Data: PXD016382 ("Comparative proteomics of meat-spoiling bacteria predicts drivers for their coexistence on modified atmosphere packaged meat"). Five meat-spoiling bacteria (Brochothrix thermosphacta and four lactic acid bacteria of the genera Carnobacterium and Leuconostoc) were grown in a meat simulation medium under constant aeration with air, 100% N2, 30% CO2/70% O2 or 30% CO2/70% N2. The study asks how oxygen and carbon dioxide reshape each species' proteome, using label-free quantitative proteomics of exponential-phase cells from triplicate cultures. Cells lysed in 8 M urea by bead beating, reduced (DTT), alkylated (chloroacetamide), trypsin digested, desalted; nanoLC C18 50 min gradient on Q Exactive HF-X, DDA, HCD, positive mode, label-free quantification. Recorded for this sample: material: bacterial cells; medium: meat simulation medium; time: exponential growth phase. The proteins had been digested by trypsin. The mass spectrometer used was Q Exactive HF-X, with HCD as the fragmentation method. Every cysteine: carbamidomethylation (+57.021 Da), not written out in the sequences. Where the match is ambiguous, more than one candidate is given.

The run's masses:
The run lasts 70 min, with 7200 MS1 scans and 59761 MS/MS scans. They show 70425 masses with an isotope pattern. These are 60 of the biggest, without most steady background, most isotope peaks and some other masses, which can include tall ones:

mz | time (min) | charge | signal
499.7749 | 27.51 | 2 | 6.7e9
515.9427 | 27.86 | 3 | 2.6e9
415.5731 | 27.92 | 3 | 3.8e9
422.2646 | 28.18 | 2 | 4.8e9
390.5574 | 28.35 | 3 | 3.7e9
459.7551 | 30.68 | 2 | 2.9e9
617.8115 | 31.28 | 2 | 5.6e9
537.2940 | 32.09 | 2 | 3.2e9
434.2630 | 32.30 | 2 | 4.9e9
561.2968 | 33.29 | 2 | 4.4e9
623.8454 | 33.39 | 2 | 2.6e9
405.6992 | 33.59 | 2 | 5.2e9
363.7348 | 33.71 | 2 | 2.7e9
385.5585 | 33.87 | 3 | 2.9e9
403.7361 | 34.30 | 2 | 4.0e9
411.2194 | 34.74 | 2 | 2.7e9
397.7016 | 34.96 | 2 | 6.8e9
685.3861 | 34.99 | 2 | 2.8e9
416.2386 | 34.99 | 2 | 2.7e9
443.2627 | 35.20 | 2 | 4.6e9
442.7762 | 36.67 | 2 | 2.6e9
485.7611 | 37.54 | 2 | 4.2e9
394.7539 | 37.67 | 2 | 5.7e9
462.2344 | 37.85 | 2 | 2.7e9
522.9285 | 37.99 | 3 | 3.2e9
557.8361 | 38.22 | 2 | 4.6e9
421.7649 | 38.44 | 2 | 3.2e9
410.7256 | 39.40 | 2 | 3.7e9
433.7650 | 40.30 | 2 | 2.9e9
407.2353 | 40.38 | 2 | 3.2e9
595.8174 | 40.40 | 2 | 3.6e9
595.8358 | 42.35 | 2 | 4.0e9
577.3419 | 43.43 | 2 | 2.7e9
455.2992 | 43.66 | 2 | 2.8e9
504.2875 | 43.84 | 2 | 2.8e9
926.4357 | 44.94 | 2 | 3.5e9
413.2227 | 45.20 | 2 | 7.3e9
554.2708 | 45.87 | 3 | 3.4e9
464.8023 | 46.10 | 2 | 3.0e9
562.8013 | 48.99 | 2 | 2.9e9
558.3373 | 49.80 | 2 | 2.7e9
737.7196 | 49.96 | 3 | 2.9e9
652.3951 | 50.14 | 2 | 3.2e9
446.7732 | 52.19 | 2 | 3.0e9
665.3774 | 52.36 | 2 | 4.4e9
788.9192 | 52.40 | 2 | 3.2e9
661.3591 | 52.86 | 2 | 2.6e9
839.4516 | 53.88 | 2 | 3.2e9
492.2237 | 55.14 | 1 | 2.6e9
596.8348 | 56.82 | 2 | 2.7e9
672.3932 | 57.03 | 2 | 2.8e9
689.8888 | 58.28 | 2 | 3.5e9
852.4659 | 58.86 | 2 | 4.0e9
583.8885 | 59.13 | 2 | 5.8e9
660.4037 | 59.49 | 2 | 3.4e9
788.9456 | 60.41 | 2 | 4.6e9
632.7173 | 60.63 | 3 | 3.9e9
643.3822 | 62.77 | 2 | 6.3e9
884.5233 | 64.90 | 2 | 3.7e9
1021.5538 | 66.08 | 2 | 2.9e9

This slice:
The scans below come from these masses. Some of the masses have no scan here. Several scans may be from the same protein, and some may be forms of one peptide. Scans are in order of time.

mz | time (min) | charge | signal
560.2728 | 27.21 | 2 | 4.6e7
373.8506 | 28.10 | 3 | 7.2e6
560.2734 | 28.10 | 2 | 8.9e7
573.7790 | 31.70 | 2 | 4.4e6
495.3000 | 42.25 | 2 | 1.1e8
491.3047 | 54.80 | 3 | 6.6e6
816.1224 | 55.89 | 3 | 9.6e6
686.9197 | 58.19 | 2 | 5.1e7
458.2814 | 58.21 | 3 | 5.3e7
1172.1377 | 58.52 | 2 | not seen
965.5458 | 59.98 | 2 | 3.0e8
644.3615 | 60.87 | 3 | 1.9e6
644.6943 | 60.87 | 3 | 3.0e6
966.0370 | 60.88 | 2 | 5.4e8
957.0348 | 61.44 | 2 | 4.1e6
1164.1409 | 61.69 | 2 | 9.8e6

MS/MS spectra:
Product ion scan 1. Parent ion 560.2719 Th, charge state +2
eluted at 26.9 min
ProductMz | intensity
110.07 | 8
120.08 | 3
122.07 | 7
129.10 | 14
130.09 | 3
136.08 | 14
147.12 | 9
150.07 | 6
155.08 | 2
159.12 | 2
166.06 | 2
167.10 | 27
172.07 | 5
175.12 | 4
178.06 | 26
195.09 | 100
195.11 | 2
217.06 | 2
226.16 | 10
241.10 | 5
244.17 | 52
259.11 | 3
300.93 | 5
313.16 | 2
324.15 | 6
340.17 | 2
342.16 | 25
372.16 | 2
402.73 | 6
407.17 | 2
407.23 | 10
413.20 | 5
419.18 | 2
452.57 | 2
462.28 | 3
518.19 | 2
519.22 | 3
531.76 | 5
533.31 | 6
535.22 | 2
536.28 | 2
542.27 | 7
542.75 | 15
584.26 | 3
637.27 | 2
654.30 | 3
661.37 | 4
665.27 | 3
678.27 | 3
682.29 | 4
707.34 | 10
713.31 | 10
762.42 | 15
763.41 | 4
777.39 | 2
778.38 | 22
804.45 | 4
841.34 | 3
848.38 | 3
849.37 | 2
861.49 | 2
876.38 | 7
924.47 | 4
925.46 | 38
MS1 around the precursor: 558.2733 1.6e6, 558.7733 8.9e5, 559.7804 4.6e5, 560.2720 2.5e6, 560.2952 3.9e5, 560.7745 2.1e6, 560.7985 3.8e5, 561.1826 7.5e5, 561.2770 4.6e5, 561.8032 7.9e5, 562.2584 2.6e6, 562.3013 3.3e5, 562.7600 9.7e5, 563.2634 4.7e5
Sequences that fit: {"GHFAGNQ(+0.98)YPK": "95%"}
Ions assigned:
110.07 imm H
120.08 imm F
129.10 y1-18
130.09 y1-17
136.08 imm Y
147.12 y1
167.10 a2
172.07 internal-GN
195.09 b2
226.16 y2-18
244.17 y2
324.15 b3-18
342.16 b3
372.16 internal-AGNQ(+0.98)
407.23 y3
413.20 b4
531.76 y9^2+
536.28 y4
584.26 b6
707.34 y6
713.31 b7
778.38 y7
848.38 a8
876.38 b8
925.46 y8

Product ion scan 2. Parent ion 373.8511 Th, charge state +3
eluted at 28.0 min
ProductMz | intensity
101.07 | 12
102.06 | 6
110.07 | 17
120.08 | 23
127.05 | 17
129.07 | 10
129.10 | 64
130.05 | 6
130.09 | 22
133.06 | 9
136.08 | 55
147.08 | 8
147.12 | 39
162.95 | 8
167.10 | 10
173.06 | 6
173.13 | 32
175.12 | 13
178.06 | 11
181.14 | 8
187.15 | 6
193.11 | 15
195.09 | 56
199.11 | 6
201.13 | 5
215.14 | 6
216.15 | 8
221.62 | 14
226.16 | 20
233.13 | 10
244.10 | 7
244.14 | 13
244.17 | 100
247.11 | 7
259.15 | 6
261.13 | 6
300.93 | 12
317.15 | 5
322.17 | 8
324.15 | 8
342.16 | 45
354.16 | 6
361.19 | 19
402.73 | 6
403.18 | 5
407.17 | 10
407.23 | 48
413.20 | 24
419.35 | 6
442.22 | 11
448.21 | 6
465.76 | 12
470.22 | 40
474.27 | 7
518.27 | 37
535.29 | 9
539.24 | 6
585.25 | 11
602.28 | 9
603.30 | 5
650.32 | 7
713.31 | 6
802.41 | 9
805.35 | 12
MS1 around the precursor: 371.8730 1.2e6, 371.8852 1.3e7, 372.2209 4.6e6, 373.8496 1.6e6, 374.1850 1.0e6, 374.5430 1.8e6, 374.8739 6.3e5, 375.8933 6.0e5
Same neutral mass as scan 1, at another charge. A modification may sit on another residue here, which would move the fragments between the two sites. Shared peaks include scan 1's b2, b3, b4, b7, y1, y2 and y3.
Sequences that fit: {"GHFAGN(+0.98)QYPK": "98%"}
Ions assigned:
101.07 imm Q
110.07 imm H
120.08 imm F
129.07 internal-AG
129.10 y1-18
130.09 y1-17
136.08 imm Y
147.12 y1
167.10 a2
173.06 internal-GN(+0.98)
195.09 b2
226.16 y2-18
233.13 internal-YP-28
244.10 internal-N(+0.98)Q
244.17 y2
261.13 internal-YP
317.15 y5-17^2+
324.15 b3-18
342.16 b3
407.23 y3
413.20 b4
442.22 a5
470.22 b5
518.27 y4-17
535.29 y4
585.25 b6
650.32 y5
713.31 b7

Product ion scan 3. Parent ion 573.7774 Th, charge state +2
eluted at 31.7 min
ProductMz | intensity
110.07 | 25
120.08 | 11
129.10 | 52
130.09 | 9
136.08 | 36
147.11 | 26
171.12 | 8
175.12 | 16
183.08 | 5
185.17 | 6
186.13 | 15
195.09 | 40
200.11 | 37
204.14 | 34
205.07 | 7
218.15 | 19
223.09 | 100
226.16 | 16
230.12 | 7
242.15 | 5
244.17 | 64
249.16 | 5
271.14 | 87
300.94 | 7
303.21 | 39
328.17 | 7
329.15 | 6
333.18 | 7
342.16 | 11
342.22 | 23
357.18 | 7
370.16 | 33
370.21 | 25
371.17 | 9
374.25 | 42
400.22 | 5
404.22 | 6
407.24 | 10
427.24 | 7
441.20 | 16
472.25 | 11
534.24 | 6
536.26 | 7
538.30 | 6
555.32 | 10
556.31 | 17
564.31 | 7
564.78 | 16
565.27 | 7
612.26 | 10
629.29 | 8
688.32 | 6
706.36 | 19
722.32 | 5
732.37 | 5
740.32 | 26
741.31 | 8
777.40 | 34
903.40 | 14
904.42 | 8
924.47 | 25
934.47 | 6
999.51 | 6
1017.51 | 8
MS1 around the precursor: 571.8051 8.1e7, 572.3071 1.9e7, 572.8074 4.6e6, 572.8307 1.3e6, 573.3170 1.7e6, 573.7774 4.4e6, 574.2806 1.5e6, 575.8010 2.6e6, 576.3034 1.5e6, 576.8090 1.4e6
Compared with scan 2, this peptide measures about 27.01 Da heavier. The peaks in common include that scan's y1, y2 and y3. Shifted by that mass: that scan's b6 to 612.26, b7 to 740.32.
Sequences that fit: {"(+27.99)-GHFAGNQYPK": "80%"}
Ions assigned:
110.07 imm H
120.08 imm F
129.10 y1-18
130.09 y1-17
136.08 imm Y
147.11 y1
195.09 a2
205.07 b2-18
223.09 b2
226.16 y2-18
244.17 y2
342.16 a3
370.16 b3
407.24 y3
441.20 b4
565.27 precursor-17^2+
612.26 b6
706.36 y6
722.32 b7-18
740.32 b7
777.40 y7
924.47 y8

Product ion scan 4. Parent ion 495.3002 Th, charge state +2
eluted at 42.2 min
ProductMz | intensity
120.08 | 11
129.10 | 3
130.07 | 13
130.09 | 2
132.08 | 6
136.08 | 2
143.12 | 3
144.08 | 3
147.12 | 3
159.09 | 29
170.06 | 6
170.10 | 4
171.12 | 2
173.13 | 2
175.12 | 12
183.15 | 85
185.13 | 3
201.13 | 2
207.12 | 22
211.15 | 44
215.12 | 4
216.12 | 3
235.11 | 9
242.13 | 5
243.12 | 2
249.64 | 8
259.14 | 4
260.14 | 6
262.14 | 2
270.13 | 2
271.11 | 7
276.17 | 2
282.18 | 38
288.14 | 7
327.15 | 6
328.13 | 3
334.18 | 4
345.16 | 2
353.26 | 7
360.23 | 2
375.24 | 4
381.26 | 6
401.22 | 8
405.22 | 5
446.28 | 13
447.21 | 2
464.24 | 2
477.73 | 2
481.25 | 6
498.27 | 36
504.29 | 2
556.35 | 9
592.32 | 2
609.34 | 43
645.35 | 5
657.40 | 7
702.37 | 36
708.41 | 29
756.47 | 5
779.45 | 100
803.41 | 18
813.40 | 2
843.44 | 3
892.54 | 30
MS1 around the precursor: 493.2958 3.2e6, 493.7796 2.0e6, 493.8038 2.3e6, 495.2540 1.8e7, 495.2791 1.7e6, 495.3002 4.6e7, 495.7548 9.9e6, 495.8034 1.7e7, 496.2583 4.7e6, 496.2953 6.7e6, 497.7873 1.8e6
Sequences that fit: {"PLAVYAVTR": "99%"}
Ions assigned:
136.08 imm Y
143.12 internal-AV-28
171.12 internal-AV
173.13 internal-VT-28
175.12 y1
183.15 a2
185.13 internal-LA
201.13 internal-VT
207.12 internal-YA-28
211.15 b2
235.11 internal-YA
259.14 y2-17
276.17 y2
282.18 b3
334.18 internal-AVY
353.26 a4
375.24 y3
381.26 b4
405.22 internal-AVYA
446.28 y4
592.32 y5-17
609.34 y5
708.41 y6
779.45 y7
892.54 y8

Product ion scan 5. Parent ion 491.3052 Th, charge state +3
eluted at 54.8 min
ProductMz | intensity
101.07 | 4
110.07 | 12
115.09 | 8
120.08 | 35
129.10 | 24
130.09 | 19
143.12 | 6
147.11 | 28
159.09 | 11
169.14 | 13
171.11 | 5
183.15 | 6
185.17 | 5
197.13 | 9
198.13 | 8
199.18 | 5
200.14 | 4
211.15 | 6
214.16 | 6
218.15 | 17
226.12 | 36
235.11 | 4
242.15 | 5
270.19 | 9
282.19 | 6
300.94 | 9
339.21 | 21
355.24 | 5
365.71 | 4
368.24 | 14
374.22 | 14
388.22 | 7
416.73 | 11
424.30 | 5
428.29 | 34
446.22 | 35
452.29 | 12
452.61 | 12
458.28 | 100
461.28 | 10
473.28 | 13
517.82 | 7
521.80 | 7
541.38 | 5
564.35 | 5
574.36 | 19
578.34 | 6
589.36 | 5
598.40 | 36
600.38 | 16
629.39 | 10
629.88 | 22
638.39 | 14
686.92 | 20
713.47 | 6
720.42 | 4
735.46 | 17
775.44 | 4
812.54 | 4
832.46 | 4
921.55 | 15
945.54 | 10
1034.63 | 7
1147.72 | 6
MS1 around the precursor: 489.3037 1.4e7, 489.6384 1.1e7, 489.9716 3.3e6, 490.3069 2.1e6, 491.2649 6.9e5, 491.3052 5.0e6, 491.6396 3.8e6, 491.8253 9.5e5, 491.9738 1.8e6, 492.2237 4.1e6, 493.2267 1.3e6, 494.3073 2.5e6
Sequences that fit: {"VPQLIWHGLPLAK": "99%"}
Ions assigned:
101.07 imm Q
110.07 imm H
129.10 y1-18
130.09 y1-17
147.11 y1
159.09 imm W
169.14 a2
197.13 b2
200.14 y2-18
218.15 y2
282.19 internal-PLA
339.21 internal-PQL
355.24 internal-QLI
368.24 y7^2+
428.29 y4
452.29 internal-PQLI
458.28 y12^3+
461.28 y8^2+
517.82 y9^2+
541.38 y5
574.36 y10^2+
598.40 y6
629.88 y11-17^2+
638.39 y11^2+
686.92 y12^2+
720.42 b6-17
735.46 y7
775.44 internal-PQLIWH
921.55 y8
1034.63 y9
1147.72 y10

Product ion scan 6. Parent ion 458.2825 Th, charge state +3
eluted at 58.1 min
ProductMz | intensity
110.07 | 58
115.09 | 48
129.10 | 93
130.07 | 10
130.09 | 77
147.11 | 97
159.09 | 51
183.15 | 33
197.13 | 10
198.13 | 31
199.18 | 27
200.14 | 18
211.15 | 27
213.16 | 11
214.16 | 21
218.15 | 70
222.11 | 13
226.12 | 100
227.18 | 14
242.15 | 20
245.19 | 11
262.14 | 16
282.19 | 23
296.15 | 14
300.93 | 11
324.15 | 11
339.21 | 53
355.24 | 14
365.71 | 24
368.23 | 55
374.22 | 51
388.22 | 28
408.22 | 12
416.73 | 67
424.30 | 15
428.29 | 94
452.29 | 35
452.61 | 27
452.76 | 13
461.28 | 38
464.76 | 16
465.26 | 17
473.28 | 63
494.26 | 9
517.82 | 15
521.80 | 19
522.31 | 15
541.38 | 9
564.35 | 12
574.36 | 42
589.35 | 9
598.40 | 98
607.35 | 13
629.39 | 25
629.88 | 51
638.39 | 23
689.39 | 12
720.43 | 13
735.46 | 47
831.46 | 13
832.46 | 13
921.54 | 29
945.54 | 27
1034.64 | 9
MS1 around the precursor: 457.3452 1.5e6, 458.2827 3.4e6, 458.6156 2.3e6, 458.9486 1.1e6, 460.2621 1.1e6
Relative to scan 5, the neutral mass is about 99.07 Da lighter. Recurring here: scan 5's y6, y7, y7^2+, y8, y8^2+, y9^2+, y10^2+ and y11^2+.
Sequences that fit: {"PQLIWHGLPLAK": "99%"}
Ions assigned:
110.07 imm H
129.10 y1-18
130.09 y1-17
147.11 y1
159.09 imm W
183.15 internal-LP-28
198.13 a2
199.18 internal-LI-28
200.14 y2-18
211.15 internal-LP
214.16 internal-QL-28
218.15 y2
226.12 b2
227.18 internal-LI
242.15 internal-QL
282.19 internal-PLA
296.15 internal-WH-28
324.15 internal-WH
339.21 b3
355.24 internal-QLI
368.23 y7^2+
388.22 b6^2+
408.22 b7-17^2+
416.73 b7^2+
424.30 a4
428.29 y4
452.29 b4
452.61 precursor-17^3+
452.76 y8-17^2+
461.28 y8^2+
464.76 b8-17^2+
465.26 b8-17^2+ M+1
473.28 b8^2+
494.26 internal-IWHG
517.82 y9^2+
521.80 b9^2+
541.38 y5
574.36 y10^2+
598.40 y6
629.88 y11-17^2+
638.39 y11^2+
735.46 y7
832.46 b7
921.54 y8
945.54 b8

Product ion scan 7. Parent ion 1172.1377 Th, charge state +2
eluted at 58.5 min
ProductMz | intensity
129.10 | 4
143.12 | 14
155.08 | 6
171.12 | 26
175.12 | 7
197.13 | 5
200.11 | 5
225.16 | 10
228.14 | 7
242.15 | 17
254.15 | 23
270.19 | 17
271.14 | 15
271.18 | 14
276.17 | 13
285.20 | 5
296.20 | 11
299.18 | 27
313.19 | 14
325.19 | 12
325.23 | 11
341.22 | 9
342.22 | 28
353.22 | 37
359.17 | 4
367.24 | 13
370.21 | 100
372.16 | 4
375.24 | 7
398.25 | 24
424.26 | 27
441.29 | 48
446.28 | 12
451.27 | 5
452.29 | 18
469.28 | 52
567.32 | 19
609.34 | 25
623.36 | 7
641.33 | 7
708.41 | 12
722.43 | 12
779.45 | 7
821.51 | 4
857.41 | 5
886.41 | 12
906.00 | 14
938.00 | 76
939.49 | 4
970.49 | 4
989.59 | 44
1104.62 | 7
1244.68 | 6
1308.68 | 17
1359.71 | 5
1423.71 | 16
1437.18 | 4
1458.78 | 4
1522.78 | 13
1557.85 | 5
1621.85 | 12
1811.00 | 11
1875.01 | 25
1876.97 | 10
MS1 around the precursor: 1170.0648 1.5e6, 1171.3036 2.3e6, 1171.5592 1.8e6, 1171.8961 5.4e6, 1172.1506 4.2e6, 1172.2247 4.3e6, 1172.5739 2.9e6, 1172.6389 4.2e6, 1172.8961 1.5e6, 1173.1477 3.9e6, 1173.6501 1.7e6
Against scan 4, the neutral mass is about 1353.67 Da heavier. Recurring here: scan 4's y1, y2, y3, y4, y5, y6 and y7.
Sequences that fit: {"AVAAGVPGVVVDGM(+15.99)DPLAVYAVTR": "99%"}
Ions assigned:
143.12 a2
155.08 internal-PG
171.12 b2
175.12 y1
197.13 internal-VP
200.11 internal-AAG
228.14 internal-AGV
242.15 b3
254.15 internal-GVP
276.17 y2
285.20 a4
299.18 internal-VAAG
313.19 b4
325.19 internal-AGVP
342.22 a5
353.22 internal-VPGV
370.21 b5
375.24 y3
441.29 a6
446.28 y4
451.27 b6-18
452.29 internal-PGVVV
469.28 b6
567.32 internal-PGVVVD
609.34 y5
623.36 b8
708.41 y6
722.43 b9
779.45 y7
821.51 b10
906.00 y18-64^2+
938.00 y18^2+
989.59 y9
1104.62 y10
1244.68 y12-64
1308.68 y12
1359.71 y13-64
1423.71 y13
1458.78 y14-64
1522.78 y14
1557.85 y15-64
1621.85 y15
1811.00 y18-64
1875.01 y18
Likely co-fragmented peptide: AVVAANDPFNYGYLDNSEGVTMDVITDHDIEK/3 at m/z 1171.57, with b3 270.19, b4 341.22, b7 641.33, y7 857.41

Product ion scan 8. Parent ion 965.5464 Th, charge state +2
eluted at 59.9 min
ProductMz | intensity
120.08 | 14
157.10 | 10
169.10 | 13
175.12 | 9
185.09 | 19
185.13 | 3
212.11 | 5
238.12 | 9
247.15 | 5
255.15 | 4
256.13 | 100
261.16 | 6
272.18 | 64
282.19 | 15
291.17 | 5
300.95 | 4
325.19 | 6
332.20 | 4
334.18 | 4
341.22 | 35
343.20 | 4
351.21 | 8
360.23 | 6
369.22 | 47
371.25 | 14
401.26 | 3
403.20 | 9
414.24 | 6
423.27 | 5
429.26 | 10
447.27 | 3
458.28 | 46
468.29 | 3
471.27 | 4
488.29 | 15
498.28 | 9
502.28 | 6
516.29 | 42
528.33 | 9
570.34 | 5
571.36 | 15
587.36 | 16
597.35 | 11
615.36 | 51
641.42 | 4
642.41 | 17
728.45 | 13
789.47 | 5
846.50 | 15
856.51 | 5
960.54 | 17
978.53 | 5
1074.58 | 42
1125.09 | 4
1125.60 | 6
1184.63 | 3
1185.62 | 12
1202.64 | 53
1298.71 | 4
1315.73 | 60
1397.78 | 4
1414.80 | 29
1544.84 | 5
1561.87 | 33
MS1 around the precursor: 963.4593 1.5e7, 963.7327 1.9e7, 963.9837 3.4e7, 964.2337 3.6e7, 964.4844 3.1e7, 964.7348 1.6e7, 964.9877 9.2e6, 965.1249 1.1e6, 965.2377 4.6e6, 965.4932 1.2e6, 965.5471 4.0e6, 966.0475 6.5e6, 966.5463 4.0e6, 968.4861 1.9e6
Sequences that fit: {"SPAIFVIQNNGFAISVPR": "99%"}
Ions assigned:
120.08 imm F
157.10 a2
169.10 internal-PA
175.12 y1
185.09 b2
185.13 internal-AI
238.12 b3-18
247.15 internal-FV
255.15 y2-17
256.13 b3
261.16 internal-IF
272.18 y2
282.19 internal-PAI
332.20 internal-AIF
341.22 a4
351.21 b4-18
360.23 internal-IFV
369.22 b4
371.25 y3
429.26 internal-PAIF
458.28 y4
488.29 a5
498.28 b5-18
516.29 b5
528.33 internal-PAIFV
571.36 y5
587.36 a6
597.35 b6-18
615.36 b6
642.41 y6
728.45 b7
789.47 y7
846.50 y8
856.51 b8
960.54 y9
1074.58 y10
1184.63 y11-18
1185.62 y11-17
1202.64 y11
1298.71 y12-17
1315.73 y12
1397.78 y13-17
1414.80 y13
1544.84 y14-17
1561.87 y14

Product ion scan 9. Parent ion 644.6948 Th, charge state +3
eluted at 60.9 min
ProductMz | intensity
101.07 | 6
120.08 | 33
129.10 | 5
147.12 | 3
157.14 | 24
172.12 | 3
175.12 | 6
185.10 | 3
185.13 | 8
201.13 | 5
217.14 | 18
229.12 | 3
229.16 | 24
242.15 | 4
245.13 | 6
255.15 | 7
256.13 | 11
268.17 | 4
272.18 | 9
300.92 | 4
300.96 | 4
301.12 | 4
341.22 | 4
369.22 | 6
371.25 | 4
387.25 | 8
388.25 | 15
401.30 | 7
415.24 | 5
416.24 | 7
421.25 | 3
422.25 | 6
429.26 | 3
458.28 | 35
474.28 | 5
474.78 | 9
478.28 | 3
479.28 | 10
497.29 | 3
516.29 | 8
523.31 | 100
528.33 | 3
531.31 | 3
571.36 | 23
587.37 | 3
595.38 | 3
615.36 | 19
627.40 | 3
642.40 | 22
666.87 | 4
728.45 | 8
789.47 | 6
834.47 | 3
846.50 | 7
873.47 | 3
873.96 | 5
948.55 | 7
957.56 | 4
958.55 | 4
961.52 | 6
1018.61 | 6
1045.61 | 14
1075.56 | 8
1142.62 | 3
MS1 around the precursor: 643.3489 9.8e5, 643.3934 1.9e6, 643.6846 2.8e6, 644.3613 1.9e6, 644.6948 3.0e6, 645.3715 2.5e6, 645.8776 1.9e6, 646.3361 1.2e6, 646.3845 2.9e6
Sequences that fit: {"SPAIFVIQNN(+0.98)GFAISVPR with an M+1 precursor": "90%"}
Ions assigned:
101.07 imm Q
120.08 imm F
175.12 y1
185.10 b2
255.15 y2-17
256.13 b3
272.18 y2
341.22 a4
369.22 b4
371.25 y3
458.28 y4
516.29 b5
528.33 internal-PAIFV
571.36 y5
615.36 b6
642.40 y6
728.45 b7
789.47 y7
846.50 y8
961.52 y9
1075.56 y10

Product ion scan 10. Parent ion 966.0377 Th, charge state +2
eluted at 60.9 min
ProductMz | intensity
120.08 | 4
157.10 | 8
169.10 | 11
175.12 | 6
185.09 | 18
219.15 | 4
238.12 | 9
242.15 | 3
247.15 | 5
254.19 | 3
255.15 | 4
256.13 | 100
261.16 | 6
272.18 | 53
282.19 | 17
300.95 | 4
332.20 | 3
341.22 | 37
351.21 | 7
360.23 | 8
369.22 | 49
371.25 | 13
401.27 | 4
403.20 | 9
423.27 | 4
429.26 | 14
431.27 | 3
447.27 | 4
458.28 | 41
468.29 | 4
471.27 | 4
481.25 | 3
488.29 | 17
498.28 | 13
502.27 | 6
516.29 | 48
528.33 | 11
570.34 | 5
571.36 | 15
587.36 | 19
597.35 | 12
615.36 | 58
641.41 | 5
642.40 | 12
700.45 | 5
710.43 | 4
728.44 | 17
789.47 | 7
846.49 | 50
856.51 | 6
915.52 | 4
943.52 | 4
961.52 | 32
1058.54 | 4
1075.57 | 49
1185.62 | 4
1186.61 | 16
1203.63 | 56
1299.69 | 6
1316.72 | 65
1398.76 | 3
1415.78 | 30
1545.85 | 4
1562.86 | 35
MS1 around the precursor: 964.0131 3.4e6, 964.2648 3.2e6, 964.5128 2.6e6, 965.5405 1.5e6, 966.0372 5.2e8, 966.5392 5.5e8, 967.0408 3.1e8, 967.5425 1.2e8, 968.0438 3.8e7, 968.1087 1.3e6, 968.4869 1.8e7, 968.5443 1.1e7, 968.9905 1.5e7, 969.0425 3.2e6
Relative to scan 8, the neutral mass is about 0.98 Da heavier. The peaks in common include that scan's y1, y2, y3, y4, y5, y6, y7 and y8. Shifted by that mass: scan 8's y9 to 961.52, y10 to 1075.57, y11 to 1203.63, y12 to 1316.72, y13 to 1415.78.
Sequences that fit: {"SPAIFVIQNN(+0.98)GFAISVPR": "99%"}
Ions assigned:
120.08 imm F
157.10 a2
169.10 internal-PA
175.12 y1
185.09 b2
219.15 internal-FV-28
238.12 b3-18
242.15 internal-IQ
247.15 internal-FV
255.15 y2-17
256.13 b3
261.16 internal-IF
272.18 y2
282.19 internal-PAI
332.20 internal-AIF
341.22 a4
351.21 b4-18
360.23 internal-IFV
369.22 b4
371.25 y3
429.26 internal-PAIF
431.27 internal-AIFV
458.28 y4
488.29 a5
498.28 b5-18
516.29 b5
528.33 internal-PAIFV
571.36 y5
587.36 a6
597.35 b6-18
615.36 b6
641.41 internal-PAIFVI
642.40 y6
700.45 a7
710.43 b7-18
728.44 b7
789.47 y7
846.49 y8
856.51 b8
943.52 y9-18
961.52 y9
1058.54 y10-17
1075.57 y10
1185.62 y11-18
1186.61 y11-17
1203.63 y11
1299.69 y12-17
1316.72 y12
1398.76 y13-17
1415.78 y13
1562.86 y14

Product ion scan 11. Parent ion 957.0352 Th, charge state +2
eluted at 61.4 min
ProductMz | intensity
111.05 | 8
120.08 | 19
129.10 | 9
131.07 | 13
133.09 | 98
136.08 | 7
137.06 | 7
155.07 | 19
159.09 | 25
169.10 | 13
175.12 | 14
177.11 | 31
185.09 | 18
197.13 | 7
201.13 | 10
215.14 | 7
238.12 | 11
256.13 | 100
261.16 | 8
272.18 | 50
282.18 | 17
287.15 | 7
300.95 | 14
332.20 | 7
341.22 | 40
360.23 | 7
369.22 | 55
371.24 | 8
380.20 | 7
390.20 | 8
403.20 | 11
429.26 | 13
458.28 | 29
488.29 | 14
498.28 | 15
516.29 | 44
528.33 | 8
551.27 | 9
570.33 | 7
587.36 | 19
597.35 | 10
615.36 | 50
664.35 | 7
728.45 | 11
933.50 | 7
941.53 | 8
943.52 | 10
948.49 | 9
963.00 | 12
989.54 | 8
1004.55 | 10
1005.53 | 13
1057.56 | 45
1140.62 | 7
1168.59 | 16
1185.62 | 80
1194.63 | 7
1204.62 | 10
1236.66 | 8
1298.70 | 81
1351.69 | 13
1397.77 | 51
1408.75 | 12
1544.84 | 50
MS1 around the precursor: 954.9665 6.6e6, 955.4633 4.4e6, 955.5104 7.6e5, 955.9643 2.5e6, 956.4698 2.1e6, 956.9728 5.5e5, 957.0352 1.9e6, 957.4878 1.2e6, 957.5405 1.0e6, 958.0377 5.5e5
Relative to scan 8, the neutral mass is about 17.02 Da lighter. The peaks in common include scan 8's b4, b5, b6, b7, y1, y2, y3 and y4. Shifted by that mass: that scan's y9 to 943.52, y10 to 1057.56, y11 to 1185.62, y12 to 1298.70, y13 to 1397.77.
Sequences that fit: {"SPAIFVIQNN(-17.03)GFAISVPR": "50%", "SPAIFVIQN(-17.03)NGFAISVPR": "20%"}
The peaks do not settle the modification site.
Ions assigned (best match):
120.08 imm F
169.10 internal-PA
175.12 y1
185.09 b2
197.13 internal-VP
201.13 internal-IS
238.12 b3-18
256.13 b3
261.16 internal-IF
272.18 y2
282.18 internal-PAI
332.20 internal-AIF
341.22 a4
360.23 internal-IFV
369.22 b4
371.24 y3
429.26 internal-PAIF
458.28 y4
488.29 a5
498.28 b5-18
516.29 b5
528.33 internal-PAIFV
587.36 a6
597.35 b6-18
615.36 b6
728.45 b7
943.52 y9
1057.56 y10
1168.59 y11-17
1185.62 y11
1298.70 y12
1397.77 y13
1544.84 y14

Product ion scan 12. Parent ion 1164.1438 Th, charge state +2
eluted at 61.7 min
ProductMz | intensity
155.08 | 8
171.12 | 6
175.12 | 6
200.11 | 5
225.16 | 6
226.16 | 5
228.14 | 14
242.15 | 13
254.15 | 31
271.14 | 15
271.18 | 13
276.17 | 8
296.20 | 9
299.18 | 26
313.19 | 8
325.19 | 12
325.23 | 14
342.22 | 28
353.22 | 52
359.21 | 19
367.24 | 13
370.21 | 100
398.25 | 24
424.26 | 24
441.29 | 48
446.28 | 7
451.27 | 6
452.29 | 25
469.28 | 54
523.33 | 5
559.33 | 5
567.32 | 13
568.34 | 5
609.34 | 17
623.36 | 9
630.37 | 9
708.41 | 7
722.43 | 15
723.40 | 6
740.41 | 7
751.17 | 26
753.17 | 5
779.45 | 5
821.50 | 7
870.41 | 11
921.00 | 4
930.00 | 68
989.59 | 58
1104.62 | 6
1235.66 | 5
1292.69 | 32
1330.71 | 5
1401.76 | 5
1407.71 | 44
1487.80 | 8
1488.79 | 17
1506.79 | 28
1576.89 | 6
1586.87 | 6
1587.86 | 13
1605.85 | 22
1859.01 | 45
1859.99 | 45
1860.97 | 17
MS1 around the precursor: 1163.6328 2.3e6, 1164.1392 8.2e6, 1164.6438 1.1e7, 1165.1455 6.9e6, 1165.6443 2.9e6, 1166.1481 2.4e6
Against scan 7, this peptide measures about 15.99 Da lighter. Shared peaks include scan 7's y1, y2, y4, y5, y6, y7, y9 and y10. Shifted by that mass: scan 7's y12 to 1292.69, y13 to 1407.71, y14 to 1506.79, y15 to 1605.85, y18 to 1859.01.
Sequences that fit: {"AVAAGVPGVVVDGMDPLAVYAVTR": "99%"}
Ions assigned:
155.08 internal-PG
171.12 b2
175.12 y1
200.11 internal-AAG
228.14 internal-AGV
242.15 b3
254.15 internal-GVP
276.17 y2
299.18 internal-VAAG
313.19 b4
325.19 internal-AGVP
342.22 a5
353.22 internal-VPGV
370.21 b5
441.29 a6
446.28 y4
451.27 b6-18
452.29 internal-PGVVV
469.28 b6
567.32 internal-PGVVVD
609.34 y5
623.36 b8
708.41 y6
722.43 b9
779.45 y7
821.50 b10
921.00 y18-18^2+
930.00 y18^2+
989.59 y9
1104.62 y10
1235.66 y11
1292.69 y12
1407.71 y13
1506.79 y14
1605.85 y15
1859.01 y18

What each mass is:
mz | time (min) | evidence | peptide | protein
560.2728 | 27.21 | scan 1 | GHFAGNQ(+0.98)YPK | pdhA
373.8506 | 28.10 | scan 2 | GHFAGN(+0.98)QYPK | pdhA
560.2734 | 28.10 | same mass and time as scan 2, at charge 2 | GHFAGN(+0.98)QYPK | pdhA
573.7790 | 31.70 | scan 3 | (+27.99)-GHFAGNQYPK (uncertain) | pdhA, if the peptide is right
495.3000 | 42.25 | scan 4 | PLAVYAVTR | pdhA
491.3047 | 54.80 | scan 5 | VPQLIWHGLPLAK | pdhA
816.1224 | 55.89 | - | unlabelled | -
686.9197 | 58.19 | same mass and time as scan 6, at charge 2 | PQLIWHGLPLAK | pdhA
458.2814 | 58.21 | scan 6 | PQLIWHGLPLAK | pdhA
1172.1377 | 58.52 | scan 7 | AVAAGVPGVVVDGM(+15.99)DPLAVYAVTR | pdhA
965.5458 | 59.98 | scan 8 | SPAIFVIQNNGFAISVPR | pdhA
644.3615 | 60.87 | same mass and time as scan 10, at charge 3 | SPAIFVIQNN(+0.98)GFAISVPR | pdhA
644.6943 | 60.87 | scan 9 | SPAIFVIQNN(+0.98)GFAISVPR with an M+1 precursor | pdhA
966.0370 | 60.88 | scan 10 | SPAIFVIQNN(+0.98)GFAISVPR | pdhA
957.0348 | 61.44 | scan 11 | SPAIFVIQNN(-17.03)GFAISVPR (uncertain) | pdhA, if the peptide is right
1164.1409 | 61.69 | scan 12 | AVAAGVPGVVVDGMDPLAVYAVTR | pdhA

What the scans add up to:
- Scans 1, 2, 4, 5, 6, 7, 8, 9, 10 and 12: 6 peptides of Pyruvate dehydrogenase E1 component subunit alpha (pdhA, A0A1D2LH44). These scans cover residues 108-120, 127-136, 196-213 and 226-249 of its 371 residues. Scans 3 and 11 may belong here too.